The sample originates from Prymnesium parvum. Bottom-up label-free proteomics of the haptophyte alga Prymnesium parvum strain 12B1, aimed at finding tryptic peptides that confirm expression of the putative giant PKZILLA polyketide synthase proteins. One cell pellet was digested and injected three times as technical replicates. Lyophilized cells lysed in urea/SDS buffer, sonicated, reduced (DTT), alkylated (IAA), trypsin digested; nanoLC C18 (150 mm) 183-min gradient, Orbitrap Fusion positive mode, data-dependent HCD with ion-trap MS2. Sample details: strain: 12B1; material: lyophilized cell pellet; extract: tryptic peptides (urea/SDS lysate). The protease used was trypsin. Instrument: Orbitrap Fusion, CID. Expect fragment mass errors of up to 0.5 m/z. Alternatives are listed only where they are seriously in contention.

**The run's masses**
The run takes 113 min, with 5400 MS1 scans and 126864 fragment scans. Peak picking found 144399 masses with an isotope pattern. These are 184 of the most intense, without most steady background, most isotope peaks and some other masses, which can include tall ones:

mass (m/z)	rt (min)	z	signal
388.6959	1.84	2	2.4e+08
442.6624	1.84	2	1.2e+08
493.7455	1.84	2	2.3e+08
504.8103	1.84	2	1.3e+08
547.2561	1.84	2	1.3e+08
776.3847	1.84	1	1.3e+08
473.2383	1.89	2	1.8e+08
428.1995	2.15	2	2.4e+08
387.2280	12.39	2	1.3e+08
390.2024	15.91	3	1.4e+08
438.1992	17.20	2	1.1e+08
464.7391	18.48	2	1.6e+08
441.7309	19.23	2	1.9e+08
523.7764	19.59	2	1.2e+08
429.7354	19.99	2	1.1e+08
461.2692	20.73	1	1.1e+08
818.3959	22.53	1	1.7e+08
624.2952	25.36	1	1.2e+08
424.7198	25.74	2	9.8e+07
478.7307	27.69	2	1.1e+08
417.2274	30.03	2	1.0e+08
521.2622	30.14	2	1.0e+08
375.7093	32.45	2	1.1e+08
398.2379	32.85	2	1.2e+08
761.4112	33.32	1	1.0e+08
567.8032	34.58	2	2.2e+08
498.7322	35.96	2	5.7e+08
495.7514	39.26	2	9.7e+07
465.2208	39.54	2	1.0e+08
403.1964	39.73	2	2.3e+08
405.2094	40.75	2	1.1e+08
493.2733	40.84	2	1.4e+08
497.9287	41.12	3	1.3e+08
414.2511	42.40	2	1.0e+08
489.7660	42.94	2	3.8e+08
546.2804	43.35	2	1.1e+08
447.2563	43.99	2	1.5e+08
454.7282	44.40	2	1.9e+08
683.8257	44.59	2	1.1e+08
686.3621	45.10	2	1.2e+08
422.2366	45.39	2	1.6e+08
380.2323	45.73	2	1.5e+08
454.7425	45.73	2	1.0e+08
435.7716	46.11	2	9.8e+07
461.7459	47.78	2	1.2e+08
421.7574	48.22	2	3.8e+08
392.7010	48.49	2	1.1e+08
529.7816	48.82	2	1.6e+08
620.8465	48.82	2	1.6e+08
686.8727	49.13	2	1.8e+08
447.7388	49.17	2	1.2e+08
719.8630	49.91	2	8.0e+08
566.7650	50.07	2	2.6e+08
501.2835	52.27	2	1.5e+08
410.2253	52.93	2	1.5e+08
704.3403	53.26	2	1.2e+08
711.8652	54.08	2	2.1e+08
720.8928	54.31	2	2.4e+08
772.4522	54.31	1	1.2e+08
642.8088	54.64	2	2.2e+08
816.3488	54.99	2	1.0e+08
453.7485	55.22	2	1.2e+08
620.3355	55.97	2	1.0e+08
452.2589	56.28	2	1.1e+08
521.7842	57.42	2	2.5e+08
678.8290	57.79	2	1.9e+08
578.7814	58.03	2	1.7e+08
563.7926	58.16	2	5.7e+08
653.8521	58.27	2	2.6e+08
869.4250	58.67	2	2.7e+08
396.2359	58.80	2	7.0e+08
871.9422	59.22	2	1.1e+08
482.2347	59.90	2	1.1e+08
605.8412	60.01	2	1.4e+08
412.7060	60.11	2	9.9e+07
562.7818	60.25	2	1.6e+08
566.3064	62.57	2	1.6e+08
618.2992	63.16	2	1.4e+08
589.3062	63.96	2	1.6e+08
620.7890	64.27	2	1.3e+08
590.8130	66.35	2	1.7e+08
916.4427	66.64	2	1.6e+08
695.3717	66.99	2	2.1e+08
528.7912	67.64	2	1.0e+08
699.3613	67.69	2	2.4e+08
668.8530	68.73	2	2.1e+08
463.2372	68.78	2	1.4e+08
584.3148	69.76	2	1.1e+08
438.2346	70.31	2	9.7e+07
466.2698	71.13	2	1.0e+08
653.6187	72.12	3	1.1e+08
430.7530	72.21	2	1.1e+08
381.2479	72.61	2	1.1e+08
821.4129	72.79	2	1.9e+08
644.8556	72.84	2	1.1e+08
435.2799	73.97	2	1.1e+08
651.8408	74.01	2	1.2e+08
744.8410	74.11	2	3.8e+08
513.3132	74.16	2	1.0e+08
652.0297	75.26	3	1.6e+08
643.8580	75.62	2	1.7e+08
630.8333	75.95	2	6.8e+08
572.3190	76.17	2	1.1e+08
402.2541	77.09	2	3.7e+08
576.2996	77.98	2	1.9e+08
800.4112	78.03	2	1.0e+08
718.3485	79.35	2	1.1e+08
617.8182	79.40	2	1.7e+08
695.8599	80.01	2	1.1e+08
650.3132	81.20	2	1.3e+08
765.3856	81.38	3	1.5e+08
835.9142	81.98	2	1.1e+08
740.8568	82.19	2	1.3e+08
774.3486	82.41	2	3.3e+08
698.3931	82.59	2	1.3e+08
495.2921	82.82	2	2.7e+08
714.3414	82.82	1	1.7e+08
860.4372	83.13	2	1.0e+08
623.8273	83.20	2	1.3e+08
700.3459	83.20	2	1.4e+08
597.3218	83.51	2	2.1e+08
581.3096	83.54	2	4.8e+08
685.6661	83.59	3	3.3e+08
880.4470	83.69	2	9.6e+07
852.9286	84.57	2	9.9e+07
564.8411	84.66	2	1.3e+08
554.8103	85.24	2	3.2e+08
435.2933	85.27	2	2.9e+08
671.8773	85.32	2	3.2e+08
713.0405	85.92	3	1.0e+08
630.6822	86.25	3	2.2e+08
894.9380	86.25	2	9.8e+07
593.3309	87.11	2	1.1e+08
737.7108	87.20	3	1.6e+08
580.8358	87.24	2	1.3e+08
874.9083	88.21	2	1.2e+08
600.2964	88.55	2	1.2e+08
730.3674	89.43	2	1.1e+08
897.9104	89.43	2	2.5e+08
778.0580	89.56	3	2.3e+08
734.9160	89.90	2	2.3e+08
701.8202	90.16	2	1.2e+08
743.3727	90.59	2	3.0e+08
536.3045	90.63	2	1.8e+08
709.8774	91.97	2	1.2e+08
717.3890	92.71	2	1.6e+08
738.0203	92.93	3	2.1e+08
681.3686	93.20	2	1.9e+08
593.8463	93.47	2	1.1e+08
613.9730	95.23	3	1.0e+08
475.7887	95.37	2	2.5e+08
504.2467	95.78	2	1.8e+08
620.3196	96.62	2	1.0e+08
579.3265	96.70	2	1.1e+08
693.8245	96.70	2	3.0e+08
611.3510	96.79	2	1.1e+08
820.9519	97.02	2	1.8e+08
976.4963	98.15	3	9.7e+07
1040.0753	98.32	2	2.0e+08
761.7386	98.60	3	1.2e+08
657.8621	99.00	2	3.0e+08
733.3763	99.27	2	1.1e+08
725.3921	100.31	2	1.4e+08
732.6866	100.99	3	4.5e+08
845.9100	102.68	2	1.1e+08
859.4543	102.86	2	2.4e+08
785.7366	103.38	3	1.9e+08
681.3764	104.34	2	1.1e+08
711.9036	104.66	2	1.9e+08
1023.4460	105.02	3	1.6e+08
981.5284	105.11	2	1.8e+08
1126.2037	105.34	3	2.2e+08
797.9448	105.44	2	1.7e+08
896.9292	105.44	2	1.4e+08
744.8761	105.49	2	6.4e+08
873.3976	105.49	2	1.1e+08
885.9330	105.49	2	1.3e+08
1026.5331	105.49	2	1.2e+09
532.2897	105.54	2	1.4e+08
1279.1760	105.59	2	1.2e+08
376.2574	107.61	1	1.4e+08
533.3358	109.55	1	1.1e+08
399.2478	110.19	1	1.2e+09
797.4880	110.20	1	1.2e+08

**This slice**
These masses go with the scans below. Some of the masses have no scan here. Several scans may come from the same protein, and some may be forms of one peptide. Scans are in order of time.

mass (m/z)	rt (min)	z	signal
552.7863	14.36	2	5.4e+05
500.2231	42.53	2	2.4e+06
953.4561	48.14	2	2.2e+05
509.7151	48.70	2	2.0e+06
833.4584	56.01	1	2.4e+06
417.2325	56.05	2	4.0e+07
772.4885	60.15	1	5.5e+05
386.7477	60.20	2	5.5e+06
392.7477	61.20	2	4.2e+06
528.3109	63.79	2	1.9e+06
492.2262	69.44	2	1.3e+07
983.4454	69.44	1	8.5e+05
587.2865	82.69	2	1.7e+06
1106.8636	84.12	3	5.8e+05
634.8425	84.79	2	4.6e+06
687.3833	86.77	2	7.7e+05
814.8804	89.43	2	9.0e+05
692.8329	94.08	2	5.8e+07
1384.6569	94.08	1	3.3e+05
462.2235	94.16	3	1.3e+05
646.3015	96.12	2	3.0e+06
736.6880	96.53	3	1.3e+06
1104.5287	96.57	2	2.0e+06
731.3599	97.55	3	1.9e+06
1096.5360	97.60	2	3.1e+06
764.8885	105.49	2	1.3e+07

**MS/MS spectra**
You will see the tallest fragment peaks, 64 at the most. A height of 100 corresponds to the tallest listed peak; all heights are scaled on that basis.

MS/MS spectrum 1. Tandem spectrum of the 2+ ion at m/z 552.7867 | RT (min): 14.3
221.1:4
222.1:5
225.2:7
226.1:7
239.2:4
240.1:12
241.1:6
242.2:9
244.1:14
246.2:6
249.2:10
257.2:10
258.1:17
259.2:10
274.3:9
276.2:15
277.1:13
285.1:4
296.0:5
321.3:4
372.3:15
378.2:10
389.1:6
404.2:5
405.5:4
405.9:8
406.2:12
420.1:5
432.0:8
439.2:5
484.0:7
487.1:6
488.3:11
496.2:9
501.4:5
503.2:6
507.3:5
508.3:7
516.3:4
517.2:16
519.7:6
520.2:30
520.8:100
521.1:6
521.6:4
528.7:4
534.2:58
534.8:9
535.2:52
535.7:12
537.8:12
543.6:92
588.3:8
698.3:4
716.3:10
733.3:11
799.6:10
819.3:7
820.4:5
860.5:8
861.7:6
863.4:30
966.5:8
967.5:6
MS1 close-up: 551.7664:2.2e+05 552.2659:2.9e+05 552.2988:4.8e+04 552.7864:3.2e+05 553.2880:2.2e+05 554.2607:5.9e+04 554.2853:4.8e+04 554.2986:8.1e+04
Call: LQM[Oxidation]QSEKPK
Chance of being right: 99%
Other possibilities: n/a
Source protein: ADP/ATP translocase (E6Y2P6)
Interpreted peaks:
ion	m/z
y2	244.1
y3	372.3
y4	501.4
y5	588.3
y6	716.3
y7	863.4
y8^2	496.2
b2	242.2
b3	389.1
b4	517.2
b6	733.3
y2-18	226.1
y6-18	698.3
b2-17	225.2
precursor-18^2	543.6

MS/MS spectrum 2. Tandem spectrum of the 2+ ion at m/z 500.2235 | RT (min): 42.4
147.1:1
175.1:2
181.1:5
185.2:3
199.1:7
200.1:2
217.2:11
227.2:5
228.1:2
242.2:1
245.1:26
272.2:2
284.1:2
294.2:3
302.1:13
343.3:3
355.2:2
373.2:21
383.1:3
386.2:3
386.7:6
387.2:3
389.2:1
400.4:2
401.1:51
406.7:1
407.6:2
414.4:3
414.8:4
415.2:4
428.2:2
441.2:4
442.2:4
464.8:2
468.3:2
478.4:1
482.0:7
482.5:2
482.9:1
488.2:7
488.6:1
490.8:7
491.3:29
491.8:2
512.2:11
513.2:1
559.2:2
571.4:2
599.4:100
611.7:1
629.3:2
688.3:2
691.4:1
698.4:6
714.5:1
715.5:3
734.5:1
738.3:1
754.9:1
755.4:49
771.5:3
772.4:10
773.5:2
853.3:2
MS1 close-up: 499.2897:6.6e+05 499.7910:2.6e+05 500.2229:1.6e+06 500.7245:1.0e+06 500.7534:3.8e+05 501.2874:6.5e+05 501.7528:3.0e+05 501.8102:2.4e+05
Call: DEGVSAM[Oxidation]FK
Chance of being right: 99%
Other possibilities: n/a
Source protein: ADP/ATP translocase (E6Y2P6)
Interpreted peaks:
ion	m/z
y1	147.1
y2	294.2
y3	441.2
y4	512.2
y5	599.4
y6	698.4
y7	755.4
b2	245.1
b3	302.1
b4	401.1
b5	488.2
b6	559.2
b2-18	227.2
b4-18	383.1
a2	217.2
a4	373.2
precursor-18^2	491.3
y4 isotope	513.2

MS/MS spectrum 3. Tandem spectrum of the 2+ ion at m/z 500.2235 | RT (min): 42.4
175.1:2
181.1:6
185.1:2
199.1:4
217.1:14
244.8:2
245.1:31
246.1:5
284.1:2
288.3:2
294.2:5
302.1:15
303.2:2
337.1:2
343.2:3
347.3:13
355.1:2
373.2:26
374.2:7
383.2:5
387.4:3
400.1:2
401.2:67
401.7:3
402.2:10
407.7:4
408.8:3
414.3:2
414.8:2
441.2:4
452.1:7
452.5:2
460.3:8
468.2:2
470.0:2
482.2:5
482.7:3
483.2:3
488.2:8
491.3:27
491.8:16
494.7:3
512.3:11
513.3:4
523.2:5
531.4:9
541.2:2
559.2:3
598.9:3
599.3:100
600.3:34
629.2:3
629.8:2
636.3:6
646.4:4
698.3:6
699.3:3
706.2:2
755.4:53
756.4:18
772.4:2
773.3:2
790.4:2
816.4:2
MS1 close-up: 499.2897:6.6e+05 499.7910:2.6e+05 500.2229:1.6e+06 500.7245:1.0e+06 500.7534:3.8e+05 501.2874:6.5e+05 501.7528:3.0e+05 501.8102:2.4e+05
Same precursor as scan 2 and at about the same time. The peaks in common include that scan's b5, b6, y2, y3, y4, y5, y6 and y7.
Call: DEGVSAM[Oxidation]FK
Chance of being right: 99%
Other possibilities: n/a
Source protein: ADP/ATP translocase (E6Y2P6)
Interpreted peaks:
ion	m/z
y2	294.2
y3	441.2
y4	512.3
y5	599.3
y6	698.3
y7	755.4
b2	245.1
b3	302.1
b4	401.2
b5	488.2
b6	559.2
b3-18	284.1
b4-18	383.2
b6-18	541.2
a2	217.1
a4	373.2
precursor-18^2	491.3
y4 isotope	513.3
y5 isotope	600.3
y6 isotope	699.3
y7 isotope	756.4

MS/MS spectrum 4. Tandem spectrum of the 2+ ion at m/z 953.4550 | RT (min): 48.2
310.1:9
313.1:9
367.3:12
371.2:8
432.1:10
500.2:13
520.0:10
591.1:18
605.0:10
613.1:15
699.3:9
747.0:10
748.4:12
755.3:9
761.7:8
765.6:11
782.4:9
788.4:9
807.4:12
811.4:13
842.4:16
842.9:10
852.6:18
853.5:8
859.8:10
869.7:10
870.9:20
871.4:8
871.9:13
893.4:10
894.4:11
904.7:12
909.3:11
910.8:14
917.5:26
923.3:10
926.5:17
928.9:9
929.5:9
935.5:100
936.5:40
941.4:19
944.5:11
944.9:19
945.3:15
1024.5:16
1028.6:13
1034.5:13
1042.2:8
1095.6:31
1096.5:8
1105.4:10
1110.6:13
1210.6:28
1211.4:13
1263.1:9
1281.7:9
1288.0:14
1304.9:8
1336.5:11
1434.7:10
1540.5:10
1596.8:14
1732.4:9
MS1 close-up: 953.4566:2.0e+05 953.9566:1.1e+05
Call: PLVGNGSADAATSSSSETVR
Chance of being right: 99%
Other possibilities: n/a
Source protein: Protein kinase domain-containing protein (AB1Y20_005560, A0AB34J4I5)
Interpreted peaks:
ion	m/z
y10	1024.5
y11	1095.6
y12	1210.6
y13	1281.7
y17	1596.8
b4	367.3
b9	811.4
y7-17	748.4
b11-18 or y9-18	935.5
precursor-18^2	944.5
y11 isotope	1096.5
y12 isotope	1211.4

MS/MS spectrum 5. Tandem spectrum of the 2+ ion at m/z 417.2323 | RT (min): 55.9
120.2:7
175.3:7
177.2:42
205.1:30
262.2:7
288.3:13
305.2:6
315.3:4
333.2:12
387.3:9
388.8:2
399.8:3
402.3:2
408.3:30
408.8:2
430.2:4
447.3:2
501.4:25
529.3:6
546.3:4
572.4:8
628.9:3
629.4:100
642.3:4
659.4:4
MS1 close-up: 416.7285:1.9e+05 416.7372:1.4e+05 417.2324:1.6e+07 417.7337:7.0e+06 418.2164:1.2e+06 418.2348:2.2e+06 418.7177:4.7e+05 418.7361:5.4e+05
Call: GFGANVLR
Chance of being right: 99%
Other possibilities: n/a
Source protein: ADP/ATP translocase (E6Y2P6)
Interpreted peaks:
ion	m/z
y1	175.3
y2	288.3
y3	387.3
y4	501.4
y5	572.4
y6	629.4
y7^2	388.8
b2	205.1
b3	262.2
b4	333.2
b5	447.3
b6	546.3
b7	659.4
b5-17	430.2
b6-17	529.3
b7-17	642.3
a2	177.2
a4	305.2
precursor-18^2	408.3
immonium F	120.2

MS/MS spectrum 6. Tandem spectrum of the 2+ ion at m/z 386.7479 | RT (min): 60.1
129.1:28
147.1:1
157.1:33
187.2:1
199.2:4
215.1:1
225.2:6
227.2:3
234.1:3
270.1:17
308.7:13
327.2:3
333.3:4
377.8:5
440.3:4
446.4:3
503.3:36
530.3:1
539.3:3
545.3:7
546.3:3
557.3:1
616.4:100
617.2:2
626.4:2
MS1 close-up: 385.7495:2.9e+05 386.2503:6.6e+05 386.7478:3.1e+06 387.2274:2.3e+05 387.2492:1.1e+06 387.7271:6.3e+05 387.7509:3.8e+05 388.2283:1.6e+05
Call: GVLGLVSK
Chance of being right: 99%
Other possibilities: n/a
Source protein: ADP/ATP translocase (E6Y2P6)
Interpreted peaks:
ion	m/z
y1	147.1
y2	234.1
y3	333.3
y4	446.4
y5	503.3
y6	616.4
y6^2	308.7
b2	157.1
b3	270.1
b4	327.2
b5	440.3
b6	539.3
b7	626.4
a2 or y1-18	129.1
precursor-18^2	377.8

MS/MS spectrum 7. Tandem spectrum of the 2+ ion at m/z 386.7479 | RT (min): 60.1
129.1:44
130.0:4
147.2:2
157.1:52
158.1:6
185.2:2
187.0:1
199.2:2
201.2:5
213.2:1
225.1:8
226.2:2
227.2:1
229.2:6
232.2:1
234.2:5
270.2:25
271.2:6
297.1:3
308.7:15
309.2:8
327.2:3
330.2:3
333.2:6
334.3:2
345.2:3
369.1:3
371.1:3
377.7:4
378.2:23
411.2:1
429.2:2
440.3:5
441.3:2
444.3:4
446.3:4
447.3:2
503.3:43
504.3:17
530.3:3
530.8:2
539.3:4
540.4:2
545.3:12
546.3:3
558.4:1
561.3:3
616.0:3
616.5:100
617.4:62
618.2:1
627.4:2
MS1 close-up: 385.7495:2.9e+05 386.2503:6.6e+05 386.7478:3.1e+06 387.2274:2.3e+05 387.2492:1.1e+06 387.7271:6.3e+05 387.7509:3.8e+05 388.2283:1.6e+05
The same precursor as scan 6 and at about the same time. The peaks in common include that scan's b5, b6, y2, y3, y4, y5, y6 and y6^2.
Call: GVLGLVSK
Chance of being right: 99%
Other possibilities: n/a
Source protein: ADP/ATP translocase (E6Y2P6)
Interpreted peaks:
ion	m/z
y2	234.2
y3	333.2
y4	446.3
y5	503.3
y6	616.5
y6^2	308.7
b2	157.1
b3	270.2
b4	327.2
b5	440.3
b6	539.3
b4-18	309.2
a2	129.1
b5 isotope	441.3
y4 isotope	447.3
y5 isotope	504.3

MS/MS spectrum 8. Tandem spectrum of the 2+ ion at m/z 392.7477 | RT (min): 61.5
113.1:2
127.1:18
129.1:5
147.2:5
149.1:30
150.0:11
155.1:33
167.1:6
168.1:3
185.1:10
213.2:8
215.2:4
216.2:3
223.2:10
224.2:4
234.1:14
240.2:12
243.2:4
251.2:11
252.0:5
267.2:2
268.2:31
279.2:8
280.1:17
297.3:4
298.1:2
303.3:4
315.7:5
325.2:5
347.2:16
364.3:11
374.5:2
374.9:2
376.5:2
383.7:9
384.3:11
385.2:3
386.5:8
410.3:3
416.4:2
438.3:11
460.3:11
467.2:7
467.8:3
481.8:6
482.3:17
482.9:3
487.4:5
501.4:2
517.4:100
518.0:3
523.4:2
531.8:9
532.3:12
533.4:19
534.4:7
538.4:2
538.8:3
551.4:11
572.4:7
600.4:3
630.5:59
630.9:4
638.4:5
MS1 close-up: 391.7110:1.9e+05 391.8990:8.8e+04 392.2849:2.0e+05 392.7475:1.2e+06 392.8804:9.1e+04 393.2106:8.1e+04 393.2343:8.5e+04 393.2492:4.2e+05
Call: GPLGLISK
Chance of being right: 99%
Other possibilities: n/a
Source protein: a variant or close relative of ADP/ATP translocase (E6Y2P6)
Interpreted peaks:
ion	m/z
y1	147.2
y2	234.1
y3	347.2
y4	460.3
y5	517.4
y6	630.5
y7^2	364.3
b2	155.1
b3	268.2
b4	325.2
b5	438.3
b6	551.4
b7	638.4
y1-18	129.1
b6-18	533.4
a2	127.1
a3	240.2
a5	410.3
a6	523.4
precursor-18^2	383.7
b6-18 isotope	534.4

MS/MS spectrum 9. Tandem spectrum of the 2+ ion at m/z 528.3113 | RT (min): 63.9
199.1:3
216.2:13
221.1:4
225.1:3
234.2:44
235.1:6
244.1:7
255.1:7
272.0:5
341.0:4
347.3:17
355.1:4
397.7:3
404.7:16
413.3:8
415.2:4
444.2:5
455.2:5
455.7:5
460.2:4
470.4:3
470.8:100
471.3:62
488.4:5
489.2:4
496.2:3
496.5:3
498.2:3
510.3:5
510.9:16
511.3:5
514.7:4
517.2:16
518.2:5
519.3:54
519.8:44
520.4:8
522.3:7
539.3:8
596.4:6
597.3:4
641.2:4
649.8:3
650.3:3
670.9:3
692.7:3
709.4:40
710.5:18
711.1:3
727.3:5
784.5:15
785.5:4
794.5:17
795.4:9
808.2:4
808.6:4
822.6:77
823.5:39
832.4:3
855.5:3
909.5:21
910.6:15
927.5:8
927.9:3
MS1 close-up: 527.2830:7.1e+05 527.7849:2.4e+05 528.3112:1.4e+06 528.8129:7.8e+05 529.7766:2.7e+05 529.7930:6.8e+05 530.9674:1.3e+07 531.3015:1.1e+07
Against scan 8, this peptide measures about 271.13 Da heavier. Recurring here: scan 8's y2, y3, y4 and y5. Moved by the same mass: that scan's b3 to 539.3 (b5 here), b4 to 596.4 (b6 here), b5 to 709.4 (b7 here), b6 to 822.6 (b8 here), b7 to 909.5 (b9 here).
Call: DRGPLGLISK
Chance of being right: 99%
Other possibilities: n/a
Source protein: a variant or close relative of ADP/ATP translocase (E6Y2P6)
Interpreted peaks:
ion	m/z
y2	234.2
y3	347.3
y4	460.2
y5	517.2
y8	784.5
y9^2	470.8
b5	539.3
b6	596.4
b7	709.4
b8	822.6
b9	909.5
y2-18	216.2
b2-17	255.1
b5-17	522.3
a2	244.1
a5	511.3
a8	794.5
precursor-18^2	519.3
y5 isotope	518.2
y8 isotope	785.5
b8 isotope	823.5
b9 isotope	910.6

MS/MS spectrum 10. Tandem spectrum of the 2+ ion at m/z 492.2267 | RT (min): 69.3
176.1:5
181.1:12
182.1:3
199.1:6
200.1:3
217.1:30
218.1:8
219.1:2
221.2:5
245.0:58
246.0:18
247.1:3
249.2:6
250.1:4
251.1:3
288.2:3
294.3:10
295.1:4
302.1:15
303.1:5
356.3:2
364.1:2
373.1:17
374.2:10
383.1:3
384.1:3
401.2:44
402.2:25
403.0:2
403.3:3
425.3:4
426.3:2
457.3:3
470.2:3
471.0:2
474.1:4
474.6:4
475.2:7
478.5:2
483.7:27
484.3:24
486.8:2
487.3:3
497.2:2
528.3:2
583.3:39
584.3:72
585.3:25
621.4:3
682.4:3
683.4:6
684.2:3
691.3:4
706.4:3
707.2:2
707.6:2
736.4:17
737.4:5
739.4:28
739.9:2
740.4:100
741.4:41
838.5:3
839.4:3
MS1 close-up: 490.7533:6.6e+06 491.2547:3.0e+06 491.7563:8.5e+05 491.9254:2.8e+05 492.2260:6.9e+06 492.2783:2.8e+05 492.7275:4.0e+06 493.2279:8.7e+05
Compared with scan 2, the neutral mass is about 15.99 Da lighter. The peaks in common include that scan's b2, b3, b4 and y2. Shifted by that mass: that scan's y3 to 425.3, y5 to 583.3, y6 to 682.4, y7 to 739.4.
Call: DEGVSAMFK
Chance of being right: 99%
Other possibilities: n/a
Source protein: ADP/ATP translocase (E6Y2P6)
Interpreted peaks:
ion	m/z
y2	294.3
y3	425.3
y5	583.3
y6	682.4
y7	739.4
b2	245.0
b3	302.1
b4	401.2
b4-18	383.1
b5-18	470.2
a2	217.1

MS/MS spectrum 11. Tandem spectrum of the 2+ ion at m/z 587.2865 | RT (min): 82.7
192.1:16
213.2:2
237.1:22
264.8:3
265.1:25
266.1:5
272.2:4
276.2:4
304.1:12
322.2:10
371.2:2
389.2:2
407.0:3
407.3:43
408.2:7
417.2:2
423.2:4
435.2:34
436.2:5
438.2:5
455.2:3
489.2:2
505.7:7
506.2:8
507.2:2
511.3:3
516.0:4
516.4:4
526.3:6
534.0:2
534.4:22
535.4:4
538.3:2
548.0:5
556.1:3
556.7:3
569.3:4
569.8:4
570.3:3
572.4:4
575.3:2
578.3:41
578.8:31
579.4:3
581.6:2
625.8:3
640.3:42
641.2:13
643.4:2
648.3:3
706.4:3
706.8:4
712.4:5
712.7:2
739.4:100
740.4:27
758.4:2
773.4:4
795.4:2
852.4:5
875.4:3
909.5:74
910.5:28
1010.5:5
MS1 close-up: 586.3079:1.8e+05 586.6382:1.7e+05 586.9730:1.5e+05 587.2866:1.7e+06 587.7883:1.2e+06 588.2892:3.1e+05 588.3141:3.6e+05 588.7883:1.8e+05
Call: YTGIVNCFTR
Chance of being right: 99%
Other possibilities: n/a
Source protein: ADP/ATP translocase (E6Y2P6)
Interpreted peaks:
ion	m/z
y2	276.2
y3	423.2
y4	526.3
y5	640.3
y6	739.4
y7	852.4
y8	909.5
y9	1010.5
b2	265.1
b3	322.2
b4	435.2
b5	534.4
b6	648.3
b3-18	304.1
b4-18	417.2
b5-18	516.4
a2	237.1
a4	407.3
y9^2 or a5	506.2
precursor-18^2	578.3
b4 isotope	436.2
b5 isotope	535.4
y5 isotope	641.2
y6 isotope	740.4
y8 isotope	910.5

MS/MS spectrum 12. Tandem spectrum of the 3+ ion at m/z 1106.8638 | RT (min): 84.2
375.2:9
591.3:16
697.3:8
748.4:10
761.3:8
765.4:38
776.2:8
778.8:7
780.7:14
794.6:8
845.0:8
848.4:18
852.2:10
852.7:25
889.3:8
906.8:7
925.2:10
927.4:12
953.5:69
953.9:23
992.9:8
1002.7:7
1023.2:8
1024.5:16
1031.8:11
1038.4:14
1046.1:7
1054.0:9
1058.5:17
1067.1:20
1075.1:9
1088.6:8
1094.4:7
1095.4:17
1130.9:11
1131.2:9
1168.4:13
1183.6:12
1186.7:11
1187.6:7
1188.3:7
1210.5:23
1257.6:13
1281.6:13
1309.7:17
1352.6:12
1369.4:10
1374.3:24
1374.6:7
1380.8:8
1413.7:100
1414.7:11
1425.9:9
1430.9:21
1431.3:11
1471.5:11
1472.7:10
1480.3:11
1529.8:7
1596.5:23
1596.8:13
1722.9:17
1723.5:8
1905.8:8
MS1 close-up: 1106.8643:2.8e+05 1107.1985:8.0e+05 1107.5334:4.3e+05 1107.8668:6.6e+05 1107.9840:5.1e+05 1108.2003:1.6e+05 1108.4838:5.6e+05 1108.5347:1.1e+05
Compared with scan 4, this peptide measures about 1412.67 Da heavier. Shared peaks include scan 4's y10, y11, y12, y13 and y17.
Call: TEEVLEEDLQARPLVGNGSADAATSSSSETVR
Chance of being right: 99%
Other possibilities: n/a
Source protein: Protein kinase domain-containing protein (AB1Y20_005560, A0AB34J4I5)
Interpreted peaks:
ion	m/z
y3	375.2
y5	591.3
y7	765.4
y9	953.5
y10	1024.5
y11	1095.4
y12	1210.5
y13	1281.6
y17	1596.8
y18^2	848.4
y20	1905.8
y20^2	953.9
y21^2	1031.8
y22^2	1067.1
y23^2	1130.9
y26^2	1309.7
y27^2	1374.3
y28^2	1430.9
y29^2	1480.3
b9	1058.5
b10	1186.7
b11	1257.6
b12	1413.7
b15	1722.9
b23^2	1183.6
y16-18^2	761.3
y29-18^2	1471.5
b8-18	927.4
b20-18^2	1046.1
y7-17 or y23-18^3	748.4
b12 isotope	1414.7

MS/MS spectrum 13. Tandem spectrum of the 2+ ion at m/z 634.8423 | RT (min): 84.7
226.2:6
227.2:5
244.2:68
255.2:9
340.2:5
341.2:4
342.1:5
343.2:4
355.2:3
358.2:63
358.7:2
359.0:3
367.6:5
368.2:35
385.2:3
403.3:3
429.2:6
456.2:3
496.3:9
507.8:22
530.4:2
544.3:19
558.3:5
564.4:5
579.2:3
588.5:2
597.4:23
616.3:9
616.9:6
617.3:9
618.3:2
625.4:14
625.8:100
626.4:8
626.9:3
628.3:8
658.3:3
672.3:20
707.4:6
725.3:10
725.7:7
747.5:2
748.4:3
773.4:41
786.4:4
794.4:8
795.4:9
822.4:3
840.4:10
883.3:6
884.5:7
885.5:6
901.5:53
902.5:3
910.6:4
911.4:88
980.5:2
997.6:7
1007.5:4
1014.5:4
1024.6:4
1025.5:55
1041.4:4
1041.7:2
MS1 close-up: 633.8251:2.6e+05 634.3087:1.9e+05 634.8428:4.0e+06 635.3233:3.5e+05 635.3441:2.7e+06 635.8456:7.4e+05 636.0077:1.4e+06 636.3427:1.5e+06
Call: [Formyl]-LLIQTQDANPK
Chance of being right: 90%
Other possibilities: n/a
Source protein: ADP/ATP translocase (E6Y2P6)
Interpreted peaks:
ion	m/z
y2	244.2
y3	358.2
y4	429.2
y5	544.3
y6	672.3
y7	773.4
y8	901.5
y9	1014.5
y9^2	507.8
y10^2	564.4
b2	255.2
b3	368.2
b4	496.3
b5	597.4
b6	725.3
b7	840.4
b8	911.4
b9	1025.5
y2-18	226.2
b6-18	707.4
b7-18	822.4
b9-18	1007.5
precursor-18^2	625.8
y8 isotope	902.5

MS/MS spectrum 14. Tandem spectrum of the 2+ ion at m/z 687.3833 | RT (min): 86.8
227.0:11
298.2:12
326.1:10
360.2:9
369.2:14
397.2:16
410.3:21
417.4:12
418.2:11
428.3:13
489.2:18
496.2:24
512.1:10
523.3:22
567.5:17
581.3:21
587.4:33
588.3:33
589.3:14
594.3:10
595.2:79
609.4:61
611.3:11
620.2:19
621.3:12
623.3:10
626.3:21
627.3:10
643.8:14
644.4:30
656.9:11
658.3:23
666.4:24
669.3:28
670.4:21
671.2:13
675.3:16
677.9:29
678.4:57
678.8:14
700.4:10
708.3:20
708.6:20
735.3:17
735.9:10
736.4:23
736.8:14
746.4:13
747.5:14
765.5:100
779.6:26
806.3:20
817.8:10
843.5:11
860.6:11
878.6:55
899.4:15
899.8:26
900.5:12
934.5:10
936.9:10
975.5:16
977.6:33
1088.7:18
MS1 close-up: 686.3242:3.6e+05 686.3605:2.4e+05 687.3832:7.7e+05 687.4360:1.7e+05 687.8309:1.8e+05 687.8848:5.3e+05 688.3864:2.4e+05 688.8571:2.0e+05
Call: APEVVLGLPYSTK
Chance of being right: 99%
Other possibilities: n/a
Source protein: Protein kinase domain-containing protein (AB1Y20_005560, A0AB34J4I5)
Interpreted peaks:
ion	m/z
y5	595.2
y6	708.3
y7	765.5
y8	878.6
y9	977.6
b3	298.2
b4	397.2
b5	496.2
b6	609.4
b7	666.4
b8	779.6
a4	369.2
precursor-18^2	678.4

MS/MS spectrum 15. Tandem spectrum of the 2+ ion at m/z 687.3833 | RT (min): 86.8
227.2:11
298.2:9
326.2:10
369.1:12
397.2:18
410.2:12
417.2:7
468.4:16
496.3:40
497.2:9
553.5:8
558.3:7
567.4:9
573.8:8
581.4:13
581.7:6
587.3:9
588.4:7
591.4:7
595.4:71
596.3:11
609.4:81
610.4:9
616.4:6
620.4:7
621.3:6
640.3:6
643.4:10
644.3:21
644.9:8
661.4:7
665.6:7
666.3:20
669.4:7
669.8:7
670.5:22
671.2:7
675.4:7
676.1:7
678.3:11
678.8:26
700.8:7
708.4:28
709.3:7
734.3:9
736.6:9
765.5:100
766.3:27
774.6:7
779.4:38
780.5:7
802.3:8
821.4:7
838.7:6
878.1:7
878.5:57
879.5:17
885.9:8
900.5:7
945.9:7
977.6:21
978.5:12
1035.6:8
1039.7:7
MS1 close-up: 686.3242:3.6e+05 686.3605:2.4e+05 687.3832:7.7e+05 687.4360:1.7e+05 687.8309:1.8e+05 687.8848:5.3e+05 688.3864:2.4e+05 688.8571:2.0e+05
The same precursor as scan 14 and at about the same time. Shared peaks include that scan's b6, b7, b8, y5, y6, y7, y8 and y9.
Call: APEVVLGLPYSTK
Chance of being right: 99%
Other possibilities: n/a
Source protein: Protein kinase domain-containing protein (AB1Y20_005560, A0AB34J4I5)
Interpreted peaks:
ion	m/z
y5	595.4
y6	708.4
y7	765.5
y8	878.5
y9	977.6
b3	298.2
b4	397.2
b5	496.3
b6	609.4
b7	666.3
b8	779.4
b10	1039.7
b6-18	591.4
a5	468.4
a6	581.4
precursor-18^2	678.3
b5 isotope	497.2
y5 isotope	596.3
b6 isotope	610.4
y6 isotope	709.3
b8 isotope	780.5
y8 isotope	879.5
y9 isotope	978.5

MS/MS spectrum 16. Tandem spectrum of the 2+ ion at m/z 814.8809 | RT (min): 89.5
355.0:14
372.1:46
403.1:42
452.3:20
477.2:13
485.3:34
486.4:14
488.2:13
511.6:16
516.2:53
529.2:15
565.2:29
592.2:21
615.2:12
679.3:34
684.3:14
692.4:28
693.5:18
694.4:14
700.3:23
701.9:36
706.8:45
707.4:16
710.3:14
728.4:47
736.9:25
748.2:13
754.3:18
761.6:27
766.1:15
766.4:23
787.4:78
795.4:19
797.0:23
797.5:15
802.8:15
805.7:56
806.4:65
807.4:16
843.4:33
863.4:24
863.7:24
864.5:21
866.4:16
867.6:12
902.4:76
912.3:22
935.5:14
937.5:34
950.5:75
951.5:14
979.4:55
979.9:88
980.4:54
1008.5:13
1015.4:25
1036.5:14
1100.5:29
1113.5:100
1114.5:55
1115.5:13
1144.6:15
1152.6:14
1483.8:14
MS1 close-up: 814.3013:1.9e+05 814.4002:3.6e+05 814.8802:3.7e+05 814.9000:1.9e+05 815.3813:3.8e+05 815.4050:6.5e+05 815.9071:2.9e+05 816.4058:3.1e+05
Call: SEWIYSGTLDC[Carbamidomethyl]AVK
Chance of being right: 99%
Other possibilities: n/a
Source protein: a variant or close relative of ADP/ATP translocase (E6Y2P6)
Interpreted peaks:
ion	m/z
y4	477.2
y5	592.2
y7	806.4
y8	863.4
y9	950.5
y10	1113.5
y12^2	706.8
b3	403.1
b4	516.2
b5	679.3
b6	766.4
b10	1152.6
a4	488.2
precursor-18^2	805.7
y7 isotope	807.4
y9 isotope	951.5
y10 isotope	1114.5

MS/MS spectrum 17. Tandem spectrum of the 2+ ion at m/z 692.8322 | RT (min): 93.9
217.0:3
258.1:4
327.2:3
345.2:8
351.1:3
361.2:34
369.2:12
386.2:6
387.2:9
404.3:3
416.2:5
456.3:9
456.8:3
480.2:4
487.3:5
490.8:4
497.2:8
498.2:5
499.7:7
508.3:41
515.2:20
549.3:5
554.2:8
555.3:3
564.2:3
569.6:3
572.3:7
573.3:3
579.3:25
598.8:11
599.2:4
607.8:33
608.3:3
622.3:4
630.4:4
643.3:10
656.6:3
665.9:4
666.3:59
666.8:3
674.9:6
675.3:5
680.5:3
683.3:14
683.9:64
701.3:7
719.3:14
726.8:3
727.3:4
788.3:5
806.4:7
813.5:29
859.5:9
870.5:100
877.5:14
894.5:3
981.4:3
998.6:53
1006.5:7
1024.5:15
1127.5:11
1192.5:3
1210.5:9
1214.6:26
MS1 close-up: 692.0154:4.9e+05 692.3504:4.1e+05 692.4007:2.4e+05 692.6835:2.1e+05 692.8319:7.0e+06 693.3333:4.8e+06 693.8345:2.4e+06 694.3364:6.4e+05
Call: VASEQGFSAFWR
Chance of being right: 99%
Other possibilities: n/a
Source protein: ADP/ATP translocase (E6Y2P6)
Interpreted peaks:
ion	m/z
y2	361.2
y3	508.3
y4	579.3
y5	666.3
y6	813.5
y7	870.5
y8	998.6
y8^2	499.7
y9	1127.5
y10	1214.6
y10^2	607.8
y11^2	643.3
b3	258.1
b4	387.2
b5	515.2
b6	572.3
b7	719.3
b8	806.4
b9	877.5
b10	1024.5
b11	1210.5
y8-17	981.4
b4-18	369.2
b5-18	497.2
b6-18	554.2
b7-18	701.3
b8-18	788.3
b9-18	859.5
b10-18	1006.5
b11-18	1192.5
a5	487.3
precursor-18^2	683.9
b6 isotope	573.3

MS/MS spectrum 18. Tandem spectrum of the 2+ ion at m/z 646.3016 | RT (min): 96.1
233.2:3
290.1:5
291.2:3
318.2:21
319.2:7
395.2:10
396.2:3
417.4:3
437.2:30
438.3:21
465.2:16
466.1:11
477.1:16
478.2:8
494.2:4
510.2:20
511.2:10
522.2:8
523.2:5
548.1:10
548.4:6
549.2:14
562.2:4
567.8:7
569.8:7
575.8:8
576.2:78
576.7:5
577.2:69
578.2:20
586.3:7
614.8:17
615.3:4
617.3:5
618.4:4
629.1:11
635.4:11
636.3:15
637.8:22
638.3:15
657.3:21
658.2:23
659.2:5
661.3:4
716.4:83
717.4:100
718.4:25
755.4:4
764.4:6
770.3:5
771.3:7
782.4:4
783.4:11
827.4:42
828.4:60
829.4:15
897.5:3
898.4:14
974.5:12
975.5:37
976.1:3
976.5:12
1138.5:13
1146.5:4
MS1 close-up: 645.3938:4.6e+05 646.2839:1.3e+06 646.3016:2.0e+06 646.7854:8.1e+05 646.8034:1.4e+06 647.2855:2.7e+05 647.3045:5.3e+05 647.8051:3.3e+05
Call: GPYFGLFDTM[Oxidation]K
Chance of being right: 90%
Other possibilities: n/a
Source protein: ADP/ATP translocase (E6Y2P6)
Interpreted peaks:
ion	m/z
y3	395.2
y4	510.2
y5	657.3
y6	770.3
y7	827.4
y8	974.5
b3	318.2
b4	465.2
b5	522.2
b6	635.4
b7	782.4
b8	897.5
b6-18	617.3
b7-18	764.4
a3	290.1
a4	437.2
y3 isotope	396.2

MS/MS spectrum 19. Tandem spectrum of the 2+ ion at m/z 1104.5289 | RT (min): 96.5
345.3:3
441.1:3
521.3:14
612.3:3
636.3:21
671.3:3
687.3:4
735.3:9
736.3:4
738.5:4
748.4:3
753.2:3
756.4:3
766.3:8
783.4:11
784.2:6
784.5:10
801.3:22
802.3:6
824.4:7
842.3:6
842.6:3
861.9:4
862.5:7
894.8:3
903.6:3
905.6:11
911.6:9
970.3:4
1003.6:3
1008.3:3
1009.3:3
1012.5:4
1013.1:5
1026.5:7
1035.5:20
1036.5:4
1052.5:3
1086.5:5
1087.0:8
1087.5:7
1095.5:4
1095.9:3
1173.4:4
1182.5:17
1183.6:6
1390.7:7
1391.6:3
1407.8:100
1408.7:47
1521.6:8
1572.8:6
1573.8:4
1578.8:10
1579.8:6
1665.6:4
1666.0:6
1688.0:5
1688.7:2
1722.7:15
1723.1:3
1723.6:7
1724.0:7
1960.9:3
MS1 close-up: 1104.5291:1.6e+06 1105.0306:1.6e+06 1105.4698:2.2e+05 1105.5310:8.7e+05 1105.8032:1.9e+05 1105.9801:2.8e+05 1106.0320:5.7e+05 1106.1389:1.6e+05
Call: unassigned

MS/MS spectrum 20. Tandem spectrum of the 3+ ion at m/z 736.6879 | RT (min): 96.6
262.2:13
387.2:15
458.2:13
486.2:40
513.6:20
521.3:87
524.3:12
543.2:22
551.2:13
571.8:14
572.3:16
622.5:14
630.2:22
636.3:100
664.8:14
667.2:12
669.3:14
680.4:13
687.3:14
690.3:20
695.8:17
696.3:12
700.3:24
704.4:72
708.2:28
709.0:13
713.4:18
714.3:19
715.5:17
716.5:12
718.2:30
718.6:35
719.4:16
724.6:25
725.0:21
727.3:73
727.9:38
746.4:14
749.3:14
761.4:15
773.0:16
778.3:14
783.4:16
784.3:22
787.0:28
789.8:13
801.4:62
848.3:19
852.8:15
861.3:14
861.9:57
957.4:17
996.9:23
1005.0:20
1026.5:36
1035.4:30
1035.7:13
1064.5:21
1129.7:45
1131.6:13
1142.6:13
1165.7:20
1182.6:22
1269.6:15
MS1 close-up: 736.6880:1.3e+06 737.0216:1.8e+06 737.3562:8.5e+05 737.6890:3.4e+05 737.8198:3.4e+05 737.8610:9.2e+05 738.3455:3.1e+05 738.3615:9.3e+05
Call: no confident match

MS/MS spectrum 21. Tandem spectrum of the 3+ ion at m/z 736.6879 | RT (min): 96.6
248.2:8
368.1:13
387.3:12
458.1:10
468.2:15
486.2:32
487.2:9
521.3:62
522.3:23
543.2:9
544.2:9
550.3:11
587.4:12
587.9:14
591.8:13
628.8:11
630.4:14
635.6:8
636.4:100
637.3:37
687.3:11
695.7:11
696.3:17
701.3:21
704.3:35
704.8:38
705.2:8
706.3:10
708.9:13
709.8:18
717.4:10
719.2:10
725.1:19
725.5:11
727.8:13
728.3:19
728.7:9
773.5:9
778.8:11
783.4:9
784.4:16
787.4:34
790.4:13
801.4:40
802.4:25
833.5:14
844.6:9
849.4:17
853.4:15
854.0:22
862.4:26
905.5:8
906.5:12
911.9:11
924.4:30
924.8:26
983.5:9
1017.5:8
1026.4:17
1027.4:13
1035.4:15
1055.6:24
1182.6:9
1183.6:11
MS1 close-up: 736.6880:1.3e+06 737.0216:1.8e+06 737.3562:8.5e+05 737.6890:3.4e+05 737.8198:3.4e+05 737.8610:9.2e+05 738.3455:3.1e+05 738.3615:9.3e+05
Call: unknown

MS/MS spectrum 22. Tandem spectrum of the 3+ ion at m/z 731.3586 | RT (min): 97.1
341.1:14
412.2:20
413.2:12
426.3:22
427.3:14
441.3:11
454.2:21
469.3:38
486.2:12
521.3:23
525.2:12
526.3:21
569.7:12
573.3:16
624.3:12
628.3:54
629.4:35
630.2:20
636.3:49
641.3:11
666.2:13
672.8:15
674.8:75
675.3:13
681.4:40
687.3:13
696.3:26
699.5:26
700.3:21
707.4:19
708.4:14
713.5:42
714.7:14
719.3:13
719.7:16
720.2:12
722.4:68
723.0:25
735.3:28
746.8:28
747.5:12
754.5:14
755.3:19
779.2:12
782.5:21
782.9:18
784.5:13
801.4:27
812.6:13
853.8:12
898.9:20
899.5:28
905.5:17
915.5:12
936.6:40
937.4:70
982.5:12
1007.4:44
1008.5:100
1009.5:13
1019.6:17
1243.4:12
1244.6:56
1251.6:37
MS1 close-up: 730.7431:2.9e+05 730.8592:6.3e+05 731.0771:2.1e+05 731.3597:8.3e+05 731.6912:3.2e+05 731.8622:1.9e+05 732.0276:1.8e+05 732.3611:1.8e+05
Call: LASDVGSGNPQFNGLVDC[Carbamidomethyl]LTK
Chance of being right: 99%
Other possibilities: n/a
Source protein: ADP/ATP translocase (E6Y2P6)
Interpreted peaks:
ion	m/z
y4	521.3
y5	636.3
y6	735.3
y8	905.5
y9	1019.6
y12^2	696.3
y16^2	853.8
b5	486.2
b8	687.3
b9	801.4
b14^2	672.8
b16^2	779.2
b6-18	525.2

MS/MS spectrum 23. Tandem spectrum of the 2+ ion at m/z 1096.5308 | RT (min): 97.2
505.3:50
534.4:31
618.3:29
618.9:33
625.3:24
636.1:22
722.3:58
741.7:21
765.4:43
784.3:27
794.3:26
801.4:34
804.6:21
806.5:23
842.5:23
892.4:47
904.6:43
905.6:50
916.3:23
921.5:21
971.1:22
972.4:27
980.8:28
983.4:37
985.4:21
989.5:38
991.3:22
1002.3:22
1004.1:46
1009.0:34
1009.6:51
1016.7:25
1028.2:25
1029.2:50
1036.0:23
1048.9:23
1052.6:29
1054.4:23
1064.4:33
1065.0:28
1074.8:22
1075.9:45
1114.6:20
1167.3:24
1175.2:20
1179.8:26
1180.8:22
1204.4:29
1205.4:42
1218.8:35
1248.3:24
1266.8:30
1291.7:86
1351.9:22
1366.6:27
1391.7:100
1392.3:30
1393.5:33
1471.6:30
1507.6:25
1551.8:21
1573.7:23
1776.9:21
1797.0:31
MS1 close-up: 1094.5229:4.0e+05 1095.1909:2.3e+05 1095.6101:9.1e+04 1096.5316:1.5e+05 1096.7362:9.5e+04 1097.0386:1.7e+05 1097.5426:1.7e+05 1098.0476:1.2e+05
Same neutral mass as scan 22, at another charge and at about the same time. Recurring here: that scan's b9, y5 and y8.
Call: LASDVGSGNPQFNGLVDC[Carbamidomethyl]LTK
Chance of being right: 60%
Other possibilities: n/a
Source protein: ADP/ATP translocase (E6Y2P6), if the peptide is right
Interpreted peaks:
ion	m/z
y5	636.1
y8	905.6
y12	1391.7
b9	801.4
y5-18	618.3
b9-17	784.3

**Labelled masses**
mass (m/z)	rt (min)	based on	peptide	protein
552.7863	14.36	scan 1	LQM[Oxidation]QSEKPK	ADP/ATP translocase (E6Y2P6)
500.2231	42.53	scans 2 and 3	DEGVSAM[Oxidation]FK	ADP/ATP translocase (E6Y2P6)
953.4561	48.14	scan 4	PLVGNGSADAATSSSSETVR	Protein kinase domain-containing protein (A0AB34J4I5)
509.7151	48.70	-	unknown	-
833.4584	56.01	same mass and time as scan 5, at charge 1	GFGANVLR	ADP/ATP translocase (E6Y2P6)
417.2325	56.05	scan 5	GFGANVLR	ADP/ATP translocase (E6Y2P6)
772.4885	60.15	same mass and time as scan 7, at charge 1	GVLGLVSK	ADP/ATP translocase (E6Y2P6)
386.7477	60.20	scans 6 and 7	GVLGLVSK	ADP/ATP translocase (E6Y2P6)
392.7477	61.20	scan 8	GPLGLISK	a variant or close relative of ADP/ATP translocase (E6Y2P6)
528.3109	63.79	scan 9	DRGPLGLISK	a variant or close relative of ADP/ATP translocase (E6Y2P6)
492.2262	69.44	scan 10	DEGVSAMFK	ADP/ATP translocase (E6Y2P6)
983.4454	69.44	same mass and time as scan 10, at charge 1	DEGVSAMFK	ADP/ATP translocase (E6Y2P6)
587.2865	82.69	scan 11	YTGIVNCFTR	ADP/ATP translocase (E6Y2P6)
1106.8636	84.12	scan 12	TEEVLEEDLQARPLVGNGSADAATSSSSETVR	Protein kinase domain-containing protein (A0AB34J4I5)
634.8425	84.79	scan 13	[Formyl]-LLIQTQDANPK	ADP/ATP translocase (E6Y2P6)
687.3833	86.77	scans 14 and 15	APEVVLGLPYSTK	Protein kinase domain-containing protein (A0AB34J4I5)
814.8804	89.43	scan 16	SEWIYSGTLDC[Carbamidomethyl]AVK	a variant or close relative of ADP/ATP translocase (E6Y2P6)
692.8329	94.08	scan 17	VASEQGFSAFWR	ADP/ATP translocase (E6Y2P6)
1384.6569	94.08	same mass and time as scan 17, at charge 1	VASEQGFSAFWR	ADP/ATP translocase (E6Y2P6)
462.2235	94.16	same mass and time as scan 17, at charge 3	VASEQGFSAFWR	ADP/ATP translocase (E6Y2P6)
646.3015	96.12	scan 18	GPYFGLFDTM[Oxidation]K	ADP/ATP translocase (E6Y2P6)
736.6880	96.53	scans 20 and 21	unknown	-
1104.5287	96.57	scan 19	unknown	-
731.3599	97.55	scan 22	LASDVGSGNPQFNGLVDC[Carbamidomethyl]LTK	ADP/ATP translocase (E6Y2P6)
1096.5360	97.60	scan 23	LASDVGSGNPQFNGLVDC[Carbamidomethyl]LTK (uncertain)	ADP/ATP translocase (E6Y2P6), if the peptide is right
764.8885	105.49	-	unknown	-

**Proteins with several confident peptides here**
- Scans 1, 2, 3, 5, 6, 7, 8, 9, 10, 11, 13, 16, 17, 18 and 22: 12 peptides of ADP/ATP translocase (E6Y2P6) or of its close relatives. Scan 23 may belong here too.
- Scans 4, 12, 14 and 15: 3 peptides of Protein kinase domain-containing protein (AB1Y20_005560, A0AB34J4I5). These scans cover residues 36-67 and 335-347 of its 570 residues.